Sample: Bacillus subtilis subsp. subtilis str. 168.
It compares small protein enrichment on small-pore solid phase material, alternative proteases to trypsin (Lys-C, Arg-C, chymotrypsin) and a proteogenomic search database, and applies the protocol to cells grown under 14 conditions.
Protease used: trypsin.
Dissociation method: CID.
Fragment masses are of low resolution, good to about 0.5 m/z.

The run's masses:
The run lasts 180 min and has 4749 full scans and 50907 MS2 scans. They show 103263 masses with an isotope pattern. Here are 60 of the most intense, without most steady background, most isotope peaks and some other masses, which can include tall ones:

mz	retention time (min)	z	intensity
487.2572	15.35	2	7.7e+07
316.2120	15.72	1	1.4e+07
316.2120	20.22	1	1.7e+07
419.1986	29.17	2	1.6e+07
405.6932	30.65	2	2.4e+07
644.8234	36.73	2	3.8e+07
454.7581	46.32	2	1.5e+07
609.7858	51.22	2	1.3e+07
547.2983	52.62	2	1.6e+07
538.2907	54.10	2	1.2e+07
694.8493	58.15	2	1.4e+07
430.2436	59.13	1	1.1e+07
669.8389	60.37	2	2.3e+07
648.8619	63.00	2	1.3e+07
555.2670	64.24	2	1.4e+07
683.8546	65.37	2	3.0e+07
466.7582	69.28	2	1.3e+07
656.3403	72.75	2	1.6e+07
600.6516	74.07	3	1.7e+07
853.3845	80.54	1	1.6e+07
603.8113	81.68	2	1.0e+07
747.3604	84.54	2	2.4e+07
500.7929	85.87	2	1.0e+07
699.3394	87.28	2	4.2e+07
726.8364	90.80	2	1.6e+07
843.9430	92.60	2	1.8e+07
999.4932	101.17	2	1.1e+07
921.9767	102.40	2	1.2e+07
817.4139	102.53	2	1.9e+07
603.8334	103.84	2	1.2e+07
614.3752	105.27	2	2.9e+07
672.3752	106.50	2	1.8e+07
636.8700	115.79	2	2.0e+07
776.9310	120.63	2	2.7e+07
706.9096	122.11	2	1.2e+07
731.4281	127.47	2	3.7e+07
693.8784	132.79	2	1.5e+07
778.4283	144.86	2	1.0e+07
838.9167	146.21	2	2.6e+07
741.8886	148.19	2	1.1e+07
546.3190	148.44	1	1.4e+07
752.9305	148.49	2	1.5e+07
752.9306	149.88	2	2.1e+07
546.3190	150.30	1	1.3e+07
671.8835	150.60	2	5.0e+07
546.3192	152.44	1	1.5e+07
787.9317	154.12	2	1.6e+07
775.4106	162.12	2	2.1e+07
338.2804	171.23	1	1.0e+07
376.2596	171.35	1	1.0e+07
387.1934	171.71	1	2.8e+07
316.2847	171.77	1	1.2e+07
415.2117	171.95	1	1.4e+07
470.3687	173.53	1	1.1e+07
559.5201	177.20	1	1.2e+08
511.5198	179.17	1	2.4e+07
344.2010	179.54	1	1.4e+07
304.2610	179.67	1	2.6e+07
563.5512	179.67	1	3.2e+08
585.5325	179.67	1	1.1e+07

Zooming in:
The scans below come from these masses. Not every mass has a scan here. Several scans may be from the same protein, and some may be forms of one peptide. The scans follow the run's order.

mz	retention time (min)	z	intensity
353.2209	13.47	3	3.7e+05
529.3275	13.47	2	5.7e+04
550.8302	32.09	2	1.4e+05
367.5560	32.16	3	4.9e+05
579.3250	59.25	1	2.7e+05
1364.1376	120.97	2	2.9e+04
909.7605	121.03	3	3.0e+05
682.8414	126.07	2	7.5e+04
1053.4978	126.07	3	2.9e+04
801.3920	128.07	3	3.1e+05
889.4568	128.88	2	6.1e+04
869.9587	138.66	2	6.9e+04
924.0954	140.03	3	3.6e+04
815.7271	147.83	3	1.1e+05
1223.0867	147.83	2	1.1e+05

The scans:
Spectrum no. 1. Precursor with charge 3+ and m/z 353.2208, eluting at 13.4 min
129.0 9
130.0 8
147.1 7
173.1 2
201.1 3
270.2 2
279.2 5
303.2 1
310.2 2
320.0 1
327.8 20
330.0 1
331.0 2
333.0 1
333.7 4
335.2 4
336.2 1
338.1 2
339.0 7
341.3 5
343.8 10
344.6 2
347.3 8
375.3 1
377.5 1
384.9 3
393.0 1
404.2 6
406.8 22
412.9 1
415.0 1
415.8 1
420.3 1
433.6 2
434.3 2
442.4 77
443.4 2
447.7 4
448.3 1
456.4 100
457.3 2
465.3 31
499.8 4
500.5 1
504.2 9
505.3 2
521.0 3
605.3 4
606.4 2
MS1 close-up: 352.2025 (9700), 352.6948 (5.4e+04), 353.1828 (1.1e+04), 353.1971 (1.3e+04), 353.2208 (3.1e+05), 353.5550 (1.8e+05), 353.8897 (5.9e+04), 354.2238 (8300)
Likeliest peptide: RLLRDTGVK
Conf.: 0.99
Source protein: Protein IolH (iolH, P42418)
Peak annotations:
- 147.1: y1+ +K
- 404.2: y4+ +TGV
- 327.8: b5++
- 406.8: b7++ +TG
- 456.4: b8++ +V
- 442.4: y8-H2O++
- 129.0: a1+ or y1-H2O+

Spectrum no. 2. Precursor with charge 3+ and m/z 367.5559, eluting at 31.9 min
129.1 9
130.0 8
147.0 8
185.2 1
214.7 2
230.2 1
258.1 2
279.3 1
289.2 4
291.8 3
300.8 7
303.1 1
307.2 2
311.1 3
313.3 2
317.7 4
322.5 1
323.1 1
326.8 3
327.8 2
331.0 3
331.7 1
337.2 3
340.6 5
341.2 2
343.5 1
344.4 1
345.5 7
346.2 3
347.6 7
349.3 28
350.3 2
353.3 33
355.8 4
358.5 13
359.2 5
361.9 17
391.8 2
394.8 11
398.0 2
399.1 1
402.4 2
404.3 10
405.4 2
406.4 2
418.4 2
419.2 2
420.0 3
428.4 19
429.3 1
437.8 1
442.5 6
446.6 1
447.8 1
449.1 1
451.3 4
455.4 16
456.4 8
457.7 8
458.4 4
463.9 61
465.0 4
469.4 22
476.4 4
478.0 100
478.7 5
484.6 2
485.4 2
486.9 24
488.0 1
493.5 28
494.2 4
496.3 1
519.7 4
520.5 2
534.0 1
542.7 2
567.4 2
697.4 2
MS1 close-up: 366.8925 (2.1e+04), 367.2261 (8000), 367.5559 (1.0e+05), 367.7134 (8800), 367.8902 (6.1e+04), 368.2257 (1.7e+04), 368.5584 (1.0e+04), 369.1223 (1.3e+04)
Against scan 1, this peptide measures about 43.01 Da heavier. Recurring here: that scan's y1+ and y4+. Shifted by that mass, divided by the ion's charge: scan 1's b5++ to 349.3, b7++ to 428.4, b8++ to 478.0.
Likeliest peptide: [Carbamyl]-RLLRDTGVK
Conf.: 0.85
Source protein: Protein IolH (iolH, P42418)
Peak annotations:
- 147.0: y1+ +K
- 404.3: y4+ +TGV
- 394.8: y7++ +LRD
- 451.3: y8++ +L
- 291.8: b4++
- 349.3: b5++ +D
- 428.4: b7++ +TG
- 478.0: b8++ +V
- 129.1: y1-H2O+
- 361.9: precursor-H2O+++
- 405.4: y4+ isotope

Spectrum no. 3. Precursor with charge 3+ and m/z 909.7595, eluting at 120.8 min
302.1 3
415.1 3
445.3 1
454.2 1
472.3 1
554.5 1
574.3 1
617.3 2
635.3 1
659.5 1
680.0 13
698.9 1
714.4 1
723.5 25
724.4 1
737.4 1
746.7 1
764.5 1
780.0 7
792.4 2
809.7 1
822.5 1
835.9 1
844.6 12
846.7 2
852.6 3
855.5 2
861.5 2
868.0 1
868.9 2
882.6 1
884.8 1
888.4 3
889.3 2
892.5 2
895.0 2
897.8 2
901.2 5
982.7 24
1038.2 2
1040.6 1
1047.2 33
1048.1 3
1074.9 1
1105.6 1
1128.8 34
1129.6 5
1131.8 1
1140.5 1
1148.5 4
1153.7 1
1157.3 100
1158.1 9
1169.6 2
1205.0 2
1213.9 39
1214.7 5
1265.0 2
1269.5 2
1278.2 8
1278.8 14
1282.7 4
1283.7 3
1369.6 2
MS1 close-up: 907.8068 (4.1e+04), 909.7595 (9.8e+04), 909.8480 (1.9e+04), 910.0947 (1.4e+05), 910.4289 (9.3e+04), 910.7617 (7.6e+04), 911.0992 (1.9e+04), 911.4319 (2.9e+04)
Likeliest peptide: TAELGYEYIELSPREDFC[Carbamidomethyl]PFYK
Conf.: 0.99
Source protein: Protein IolH (iolH, P42418)
Peak annotations:
- 680.0: y10++
- 723.5: y11++ +S
- 780.0: y12++ +L
- 844.6: y13++ +E
- 901.2: y14++ +I
- 982.7: y15++ +Y
- 1047.2: y16++ +E
- 1128.8: y17++ +Y
- 1157.3: y18++ +G
- 1213.9: y19++ +L
- 1278.2: y20++ +E
- 852.6: y20+++
- 302.1: b3+ +TAE
- 415.1: b4+ +L
- 1369.6: b12+
- 1038.2: y16-H2O++

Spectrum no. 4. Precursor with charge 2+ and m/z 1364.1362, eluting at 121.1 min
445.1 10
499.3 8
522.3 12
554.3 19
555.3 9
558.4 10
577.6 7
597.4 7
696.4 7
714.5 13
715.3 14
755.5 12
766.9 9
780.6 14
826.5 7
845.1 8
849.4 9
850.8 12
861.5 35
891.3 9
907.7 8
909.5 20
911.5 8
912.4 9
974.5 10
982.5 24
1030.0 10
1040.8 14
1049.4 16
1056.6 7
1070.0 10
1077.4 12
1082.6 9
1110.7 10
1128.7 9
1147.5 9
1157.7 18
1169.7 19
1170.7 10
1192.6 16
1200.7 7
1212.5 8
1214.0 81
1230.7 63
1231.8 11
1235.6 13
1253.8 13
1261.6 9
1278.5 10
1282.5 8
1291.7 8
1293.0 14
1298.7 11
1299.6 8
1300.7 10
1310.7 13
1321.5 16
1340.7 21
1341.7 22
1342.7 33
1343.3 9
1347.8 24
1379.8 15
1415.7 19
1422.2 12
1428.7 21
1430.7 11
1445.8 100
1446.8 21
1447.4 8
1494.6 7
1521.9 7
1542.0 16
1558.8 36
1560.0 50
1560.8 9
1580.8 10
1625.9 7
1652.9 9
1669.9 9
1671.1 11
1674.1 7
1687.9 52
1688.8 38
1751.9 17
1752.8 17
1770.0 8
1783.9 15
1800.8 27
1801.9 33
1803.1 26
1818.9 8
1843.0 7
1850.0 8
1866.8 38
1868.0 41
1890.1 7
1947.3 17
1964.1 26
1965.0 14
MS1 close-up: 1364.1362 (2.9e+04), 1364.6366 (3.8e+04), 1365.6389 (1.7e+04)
Same neutral mass as scan 3, at another charge and at about the same time. Recurring here: scan 3's y15++, y17++, y19++ and y20++.
Likeliest peptide: TAELGYEYIELSPREDFC[Carbamidomethyl]PFYK
Conf.: 0.99
Source protein: Protein IolH (iolH, P42418)
Peak annotations:
- 554.3: y4+
- 714.5: y5+ +C[Carbamidomethyl]
- 861.5: y6+ +F
- 1261.6: y9+ +RED
- 1445.8: y11+ +SP
- 1558.8: y12+ +L
- 1687.9: y13+ +E
- 1800.8: y14+ +I
- 1964.1: y15+ +Y
- 982.5: y15++
- 1128.7: y17++ +YE
- 1214.0: y19++ +LG
- 1278.5: y20++ +E
- 1040.8: b9+
- 1169.7: b10+ +E
- 1751.9: b15+
- 1866.8: b16+ +D
- 696.4: y5-H2O+
- 1340.7: y10-H2O+
- 1428.7: y11-NH3+
- 1669.9: y13-H2O+
- 1783.9: y14-NH3+
- 909.5: b8-H2O+
- 1850.0: b16-NH3+
- 555.3: y4+ isotope
- 1170.7: b10+ isotope
- 1446.8: y11+ isotope
- 1688.8: y13+ isotope
- 1752.8: b15+ isotope
- 1801.9: y14+ isotope
- 1868.0: b16+ isotope
- 1965.0: y15+ isotope

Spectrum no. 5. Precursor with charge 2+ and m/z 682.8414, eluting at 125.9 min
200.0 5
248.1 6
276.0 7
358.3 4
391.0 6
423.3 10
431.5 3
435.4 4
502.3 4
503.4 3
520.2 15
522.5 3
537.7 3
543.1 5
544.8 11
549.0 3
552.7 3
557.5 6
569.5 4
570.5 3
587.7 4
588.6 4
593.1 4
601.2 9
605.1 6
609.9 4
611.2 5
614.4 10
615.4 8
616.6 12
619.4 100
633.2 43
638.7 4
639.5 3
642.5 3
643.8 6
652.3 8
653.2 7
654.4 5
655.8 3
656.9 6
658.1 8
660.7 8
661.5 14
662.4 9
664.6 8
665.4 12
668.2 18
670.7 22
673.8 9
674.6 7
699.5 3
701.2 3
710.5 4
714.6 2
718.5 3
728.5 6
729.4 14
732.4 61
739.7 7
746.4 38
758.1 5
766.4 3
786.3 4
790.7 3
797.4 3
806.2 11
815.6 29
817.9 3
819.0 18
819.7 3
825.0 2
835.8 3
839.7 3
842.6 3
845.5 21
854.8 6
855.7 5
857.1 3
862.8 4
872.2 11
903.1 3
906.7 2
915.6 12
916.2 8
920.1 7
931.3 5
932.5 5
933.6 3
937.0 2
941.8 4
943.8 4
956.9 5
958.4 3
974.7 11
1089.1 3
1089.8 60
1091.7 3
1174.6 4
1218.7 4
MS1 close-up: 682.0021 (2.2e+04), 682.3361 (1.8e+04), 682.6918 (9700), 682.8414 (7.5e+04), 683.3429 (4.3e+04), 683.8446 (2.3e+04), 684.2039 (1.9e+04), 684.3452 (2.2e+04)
Likeliest peptide: [Carbamidomethyl]-SMDELLPVFEK
Conf.: 0.65
Source protein: Protein IolH (iolH, P42418), if the peptide is right
Peak annotations:
- 423.3: y3+ +FEK
- 619.4: y5+ +PV
- 732.4: y6+ +L
- 845.5: y7+ +L
- 974.7: y8+ +E
- 1089.8: y9+ +D
- 520.2: b4+
- 633.2: b5+ +L
- 746.4: b6+ +L
- 1218.7: b10+
- 729.4: b6-NH3+
- 248.1: a2+
- 673.8: precursor-H2O++

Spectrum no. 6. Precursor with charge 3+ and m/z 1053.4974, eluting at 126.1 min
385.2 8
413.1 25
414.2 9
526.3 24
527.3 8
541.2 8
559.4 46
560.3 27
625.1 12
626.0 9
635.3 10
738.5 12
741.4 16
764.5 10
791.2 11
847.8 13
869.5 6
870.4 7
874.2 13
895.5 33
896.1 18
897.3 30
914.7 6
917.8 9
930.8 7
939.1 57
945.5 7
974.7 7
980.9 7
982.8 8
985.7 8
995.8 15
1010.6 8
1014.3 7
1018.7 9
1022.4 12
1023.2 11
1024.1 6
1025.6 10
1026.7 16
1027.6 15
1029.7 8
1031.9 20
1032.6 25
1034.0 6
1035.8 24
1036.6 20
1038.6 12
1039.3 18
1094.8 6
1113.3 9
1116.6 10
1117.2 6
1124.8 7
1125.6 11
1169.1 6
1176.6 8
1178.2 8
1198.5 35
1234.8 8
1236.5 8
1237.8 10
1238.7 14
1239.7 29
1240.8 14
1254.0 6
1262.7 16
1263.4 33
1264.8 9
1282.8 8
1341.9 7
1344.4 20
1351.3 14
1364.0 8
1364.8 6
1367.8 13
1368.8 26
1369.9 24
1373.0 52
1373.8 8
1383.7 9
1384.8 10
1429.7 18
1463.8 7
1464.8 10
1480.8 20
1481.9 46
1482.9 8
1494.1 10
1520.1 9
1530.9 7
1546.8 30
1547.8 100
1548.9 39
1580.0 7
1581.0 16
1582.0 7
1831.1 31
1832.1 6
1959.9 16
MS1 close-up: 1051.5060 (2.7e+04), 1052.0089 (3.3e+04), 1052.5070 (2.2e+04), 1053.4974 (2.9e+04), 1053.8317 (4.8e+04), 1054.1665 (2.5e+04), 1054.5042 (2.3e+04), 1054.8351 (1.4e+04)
Likeliest peptide: TAELGYEYIELSPREDFC[Carbamidomethyl]PFYK[Carbamyl]YPK
Conf.: 0.30
Source protein: Protein IolH (iolH, P42418), if the peptide is right
Peak annotations:
- 741.4: y5+
- 985.7: y7+ +PF
- 895.5: y13++
- 939.1: y14++ +S
- 995.8: y15++ +L
- 1116.6: y17++ +IE
- 1198.5: y18++ +Y
- 1262.7: y19++ +E
- 1344.4: y20++ +Y
- 1373.0: y21++ +G
- 1494.1: y23++ +EL
- 635.3: b6+
- 764.5: b7+ +E
- 870.4: y6-H2O+
- 1022.4: b9-H2O+
- 1367.8: b22-H2O++

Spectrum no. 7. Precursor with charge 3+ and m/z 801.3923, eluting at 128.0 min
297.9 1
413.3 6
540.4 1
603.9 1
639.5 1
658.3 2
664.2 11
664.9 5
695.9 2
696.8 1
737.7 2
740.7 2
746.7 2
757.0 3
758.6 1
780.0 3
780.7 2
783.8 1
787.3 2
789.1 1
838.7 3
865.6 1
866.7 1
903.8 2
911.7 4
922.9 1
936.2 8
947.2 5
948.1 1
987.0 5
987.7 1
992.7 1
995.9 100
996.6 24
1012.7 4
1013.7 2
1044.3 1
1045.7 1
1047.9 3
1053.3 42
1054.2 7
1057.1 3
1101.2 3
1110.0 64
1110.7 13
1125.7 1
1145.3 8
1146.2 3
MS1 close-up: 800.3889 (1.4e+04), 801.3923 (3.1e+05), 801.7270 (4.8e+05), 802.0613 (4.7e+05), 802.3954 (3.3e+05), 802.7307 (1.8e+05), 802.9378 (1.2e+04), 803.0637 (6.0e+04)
Likeliest peptide: LALDPSMYRDDLTLEEMVYK
Conf.: 0.99
Source protein: Protein IolH (iolH, P42418)
Peak annotations:
- 911.7: y7+
- 1012.7: y8+ +T
- 947.2: y15++
- 995.9: y16++ +P
- 664.2: y16+++
- 1053.3: y17++ +D
- 1110.0: y18++ +L
- 1145.3: y19++ +A
- 413.3: b4+
- 746.7: b13++
- 1013.7: y8+ isotope

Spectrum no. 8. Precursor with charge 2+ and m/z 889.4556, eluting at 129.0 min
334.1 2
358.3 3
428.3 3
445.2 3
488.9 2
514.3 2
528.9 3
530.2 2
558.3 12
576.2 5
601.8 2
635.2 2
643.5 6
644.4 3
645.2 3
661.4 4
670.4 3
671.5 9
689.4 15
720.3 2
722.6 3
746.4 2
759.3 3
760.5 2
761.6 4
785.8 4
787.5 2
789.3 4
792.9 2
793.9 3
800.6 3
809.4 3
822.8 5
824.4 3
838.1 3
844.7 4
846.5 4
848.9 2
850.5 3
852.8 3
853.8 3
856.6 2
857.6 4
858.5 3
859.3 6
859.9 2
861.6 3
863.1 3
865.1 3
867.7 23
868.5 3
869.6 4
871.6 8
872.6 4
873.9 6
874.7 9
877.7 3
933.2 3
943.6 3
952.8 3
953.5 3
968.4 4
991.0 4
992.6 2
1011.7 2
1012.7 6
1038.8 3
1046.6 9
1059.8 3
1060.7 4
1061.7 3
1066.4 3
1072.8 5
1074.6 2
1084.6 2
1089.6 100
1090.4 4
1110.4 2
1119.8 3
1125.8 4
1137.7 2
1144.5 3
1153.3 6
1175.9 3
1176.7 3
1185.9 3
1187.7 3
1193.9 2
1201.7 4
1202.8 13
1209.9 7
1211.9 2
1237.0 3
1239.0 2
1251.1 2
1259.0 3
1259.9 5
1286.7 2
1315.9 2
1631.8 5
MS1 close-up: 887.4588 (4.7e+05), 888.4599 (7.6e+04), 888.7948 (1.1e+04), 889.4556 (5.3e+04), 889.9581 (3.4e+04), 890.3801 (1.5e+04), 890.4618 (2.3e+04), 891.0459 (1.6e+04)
Likeliest peptide: unknown

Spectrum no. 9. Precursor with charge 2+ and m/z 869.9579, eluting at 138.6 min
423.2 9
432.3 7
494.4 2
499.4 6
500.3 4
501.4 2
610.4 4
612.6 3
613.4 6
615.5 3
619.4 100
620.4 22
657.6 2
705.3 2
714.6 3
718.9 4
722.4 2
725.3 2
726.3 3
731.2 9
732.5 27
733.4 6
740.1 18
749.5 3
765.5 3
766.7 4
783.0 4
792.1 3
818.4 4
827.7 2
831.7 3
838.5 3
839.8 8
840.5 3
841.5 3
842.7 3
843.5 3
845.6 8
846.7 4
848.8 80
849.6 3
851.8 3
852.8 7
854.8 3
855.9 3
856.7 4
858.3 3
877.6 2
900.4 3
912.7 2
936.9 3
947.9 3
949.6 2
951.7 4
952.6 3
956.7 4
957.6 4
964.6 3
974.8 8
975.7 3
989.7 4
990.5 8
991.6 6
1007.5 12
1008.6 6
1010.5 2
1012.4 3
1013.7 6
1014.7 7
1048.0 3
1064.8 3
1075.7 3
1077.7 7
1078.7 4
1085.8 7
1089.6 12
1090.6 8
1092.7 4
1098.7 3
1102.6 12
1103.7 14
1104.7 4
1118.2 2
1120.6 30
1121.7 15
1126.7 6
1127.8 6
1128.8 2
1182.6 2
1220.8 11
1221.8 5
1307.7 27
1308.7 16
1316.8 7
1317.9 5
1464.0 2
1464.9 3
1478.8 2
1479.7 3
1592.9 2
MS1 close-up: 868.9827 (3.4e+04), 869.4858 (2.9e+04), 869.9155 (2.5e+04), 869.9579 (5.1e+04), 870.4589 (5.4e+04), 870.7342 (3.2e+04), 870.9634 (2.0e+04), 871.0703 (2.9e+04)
Likeliest peptide: FIK[Carbamyl]SMDELLPVFEK
Conf.: 0.85
Runners-up: [Carbamyl]-FIKSMDELLPVFEK (0.05)
Localization is not certain.
Source protein: Protein IolH (iolH, P42418)
Peak annotations (best match):
- 423.2: y3+ +FEK
- 619.4: y5+ +PV
- 732.5: y6+ +L
- 845.6: y7+ +L
- 1089.6: y9+ +DE
- 1220.8: y10+ +M
- 1307.7: y11+ +S
- 1478.8: y12+ +K[Carbamyl]
- 740.1: y12++
- 432.3: b3+ +FIK[Carbamyl]
- 765.5: b6+ +SMD
- 1007.5: b8+ +EL
- 1120.6: b9+ +L
- 1316.8: b11+ +PV
- 1464.0: b12+ +F
- 1592.9: b13+ +E
- 956.7: y8-H2O+
- 731.2: y12-H2O++
- 990.5: b8-NH3+
- 1102.6: b9-H2O+
- 1103.7: b9-NH3+
- 1092.7: a9+
- 620.4: y5+ isotope
- 733.4: y6+ isotope
- 846.7: y7+ isotope
- 991.6: b8-NH3+ isotope
- 1008.6: b8+ isotope
- 1090.6: y9+ isotope
- 1104.7: b9-NH3+ isotope
- 1121.7: b9+ isotope
- 1221.8: y10+ isotope
- 1308.7: y11+ isotope
- 1317.9: b11+ isotope
- 1464.9: b12+ isotope

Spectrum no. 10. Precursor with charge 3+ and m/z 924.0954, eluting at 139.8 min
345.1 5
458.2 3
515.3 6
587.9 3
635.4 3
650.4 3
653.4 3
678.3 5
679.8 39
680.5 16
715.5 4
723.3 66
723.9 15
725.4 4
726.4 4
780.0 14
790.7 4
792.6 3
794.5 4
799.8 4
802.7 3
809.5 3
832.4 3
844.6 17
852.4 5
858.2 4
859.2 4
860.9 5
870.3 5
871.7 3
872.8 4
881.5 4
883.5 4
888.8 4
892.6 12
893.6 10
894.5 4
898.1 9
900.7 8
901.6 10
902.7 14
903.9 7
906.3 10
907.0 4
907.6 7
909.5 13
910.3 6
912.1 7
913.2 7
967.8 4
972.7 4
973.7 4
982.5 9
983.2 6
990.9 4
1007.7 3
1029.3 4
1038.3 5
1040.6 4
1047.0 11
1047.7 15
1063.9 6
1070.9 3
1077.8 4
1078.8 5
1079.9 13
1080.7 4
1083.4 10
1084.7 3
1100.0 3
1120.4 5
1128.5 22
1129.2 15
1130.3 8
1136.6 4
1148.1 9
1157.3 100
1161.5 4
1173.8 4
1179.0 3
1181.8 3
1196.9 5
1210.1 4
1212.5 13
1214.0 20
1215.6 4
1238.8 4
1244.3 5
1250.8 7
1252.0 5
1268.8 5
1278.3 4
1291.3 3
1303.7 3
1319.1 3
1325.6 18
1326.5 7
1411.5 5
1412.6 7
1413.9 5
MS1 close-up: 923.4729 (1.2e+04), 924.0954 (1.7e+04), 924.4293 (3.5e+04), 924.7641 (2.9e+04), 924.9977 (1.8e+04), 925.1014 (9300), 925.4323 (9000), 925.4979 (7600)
Compared with scan 4, this peptide measures about 43.01 Da heavier. The peaks in common include that scan's y15++, y17++ and y19++. Moved by the same mass: scan 4's b9+ to 1083.4, b10+ to 1212.5.
Likeliest peptide: [Carbamyl]-TAELGYEYIELSPREDFC[Carbamidomethyl]PFYK
Conf.: 0.90
Source protein: Protein IolH (iolH, P42418)
Peak annotations:
- 679.8: y10++
- 723.3: y11++ +S
- 780.0: y12++ +L
- 844.6: y13++ +E
- 982.5: y15++ +YI
- 1047.0: y16++ +E
- 1128.5: y17++ +Y
- 1214.0: y19++ +LG
- 345.1: b3+ +[Carbamyl]-TAE
- 458.2: b4+ +L
- 515.3: b5+ +G
- 678.3: b6+ +Y
- 1083.4: b9+ +EYI
- 1212.5: b10+ +E
- 1325.6: b11+ +L
- 1412.6: b12+ +S
- 898.1: b15++ +PRE
- 1148.1: y18-H2O++
- 1157.3: y18++ or b19++
- 1326.5: b11+ isotope

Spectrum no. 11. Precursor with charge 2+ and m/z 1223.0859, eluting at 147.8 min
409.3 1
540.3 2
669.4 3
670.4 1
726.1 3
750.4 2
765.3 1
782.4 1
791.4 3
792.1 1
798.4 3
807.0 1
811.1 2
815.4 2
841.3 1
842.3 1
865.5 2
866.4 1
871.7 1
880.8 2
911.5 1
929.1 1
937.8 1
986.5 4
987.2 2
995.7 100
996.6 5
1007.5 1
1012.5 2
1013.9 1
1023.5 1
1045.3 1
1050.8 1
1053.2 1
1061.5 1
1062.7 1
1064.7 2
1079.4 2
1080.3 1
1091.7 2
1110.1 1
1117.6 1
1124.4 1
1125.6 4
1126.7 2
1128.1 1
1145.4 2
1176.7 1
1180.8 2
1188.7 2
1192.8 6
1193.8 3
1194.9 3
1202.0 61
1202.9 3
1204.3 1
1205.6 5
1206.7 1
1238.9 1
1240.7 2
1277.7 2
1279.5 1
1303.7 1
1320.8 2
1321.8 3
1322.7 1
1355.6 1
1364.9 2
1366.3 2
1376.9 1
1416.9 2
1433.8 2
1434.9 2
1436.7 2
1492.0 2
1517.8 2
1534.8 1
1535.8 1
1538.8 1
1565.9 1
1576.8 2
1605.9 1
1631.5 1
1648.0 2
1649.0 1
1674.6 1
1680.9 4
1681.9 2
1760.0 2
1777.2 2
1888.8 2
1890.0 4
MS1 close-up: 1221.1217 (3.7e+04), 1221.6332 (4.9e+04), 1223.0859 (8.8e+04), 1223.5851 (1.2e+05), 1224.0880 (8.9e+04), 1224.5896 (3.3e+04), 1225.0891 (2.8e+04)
Likeliest peptide: [Carbamyl]-LALDPSMYRDDLTLEEMVYK
Conf.: 0.85
Source protein: Protein IolH (iolH, P42418)
Peak annotations:
- 540.3: y4+
- 669.4: y5+ +E
- 798.4: y6+ +E
- 1125.6: y9+ +LTL
- 1240.7: y10+ +D
- 995.7: y16++
- 1205.6: b10+
- 986.5: y16-H2O++
- 1188.7: b10-NH3+
- 1517.8: b13-NH3+
- 670.4: y5+ isotope
- 1126.7: y9+ isotope
- 1206.7: b10+ isotope

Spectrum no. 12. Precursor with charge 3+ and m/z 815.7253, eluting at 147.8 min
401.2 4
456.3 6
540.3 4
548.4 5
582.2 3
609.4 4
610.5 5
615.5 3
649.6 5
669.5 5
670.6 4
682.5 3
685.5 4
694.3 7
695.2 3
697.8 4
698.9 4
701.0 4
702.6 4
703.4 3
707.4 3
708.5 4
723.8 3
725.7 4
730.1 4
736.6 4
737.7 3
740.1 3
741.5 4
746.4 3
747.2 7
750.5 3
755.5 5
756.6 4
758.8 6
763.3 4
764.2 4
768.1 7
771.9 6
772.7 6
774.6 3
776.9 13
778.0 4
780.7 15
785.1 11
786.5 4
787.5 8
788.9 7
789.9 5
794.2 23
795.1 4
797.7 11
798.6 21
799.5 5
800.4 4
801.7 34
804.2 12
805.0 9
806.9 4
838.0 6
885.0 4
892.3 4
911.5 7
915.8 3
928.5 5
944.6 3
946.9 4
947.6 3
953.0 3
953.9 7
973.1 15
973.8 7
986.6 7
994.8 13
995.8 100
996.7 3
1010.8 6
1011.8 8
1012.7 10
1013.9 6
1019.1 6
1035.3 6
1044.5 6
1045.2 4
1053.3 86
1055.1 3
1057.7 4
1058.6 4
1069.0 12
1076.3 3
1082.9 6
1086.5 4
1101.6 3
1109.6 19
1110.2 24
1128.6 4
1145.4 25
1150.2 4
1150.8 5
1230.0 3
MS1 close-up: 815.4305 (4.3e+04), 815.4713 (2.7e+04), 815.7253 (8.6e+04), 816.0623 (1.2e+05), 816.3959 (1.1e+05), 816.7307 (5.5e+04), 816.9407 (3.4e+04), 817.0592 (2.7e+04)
The same neutral mass as scan 11, in a different charge state and at about the same time. The peaks in common include scan 11's y4+, y6+ and y16++.
Likeliest peptide: [Carbamyl]-LALDPSMYRDDLTLEEMVYK
Conf.: 0.85
Source protein: Protein IolH (iolH, P42418)
Peak annotations:
- 540.3: y4+
- 798.6: y6+ +EE
- 911.5: y7+ +L
- 1012.7: y8+ +T
- 995.8: y16++
- 1053.3: y17++ +D
- 1109.6: y18++ +L
- 1145.4: y19++ +A
- 799.5: y6+ isotope
- 1013.9: y8+ isotope

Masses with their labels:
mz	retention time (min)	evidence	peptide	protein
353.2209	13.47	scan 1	RLLRDTGVK	iolH
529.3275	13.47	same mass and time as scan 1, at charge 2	RLLRDTGVK	iolH
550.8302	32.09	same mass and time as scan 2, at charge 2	[Carbamyl]-RLLRDTGVK	iolH
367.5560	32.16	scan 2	[Carbamyl]-RLLRDTGVK	iolH
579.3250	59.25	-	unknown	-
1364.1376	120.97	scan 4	TAELGYEYIELSPREDFC[Carbamidomethyl]PFYK	iolH
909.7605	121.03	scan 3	TAELGYEYIELSPREDFC[Carbamidomethyl]PFYK	iolH
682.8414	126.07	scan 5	[Carbamidomethyl]-SMDELLPVFEK (uncertain)	iolH, if the peptide is right
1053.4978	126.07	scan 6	TAELGYEYIELSPREDFC[Carbamidomethyl]PFYK[Carbamyl]YPK (only a guess)	iolH, if the peptide is right
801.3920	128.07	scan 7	LALDPSMYRDDLTLEEMVYK	iolH
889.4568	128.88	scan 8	unknown	-
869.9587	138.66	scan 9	FIK[Carbamyl]SMDELLPVFEK (site uncertain)	iolH
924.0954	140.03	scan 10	[Carbamyl]-TAELGYEYIELSPREDFC[Carbamidomethyl]PFYK	iolH
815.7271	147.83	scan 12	[Carbamyl]-LALDPSMYRDDLTLEEMVYK	iolH
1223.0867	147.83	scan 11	[Carbamyl]-LALDPSMYRDDLTLEEMVYK	iolH

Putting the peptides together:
- Scans 1, 2, 3, 4, 7, 9, 10, 11 and 12: 4 peptides of Protein IolH (iolH, P42418). These scans cover residues 3-44, 58-66 and 124-137 of its 289 residues. Scans 5 and 6 may belong here too.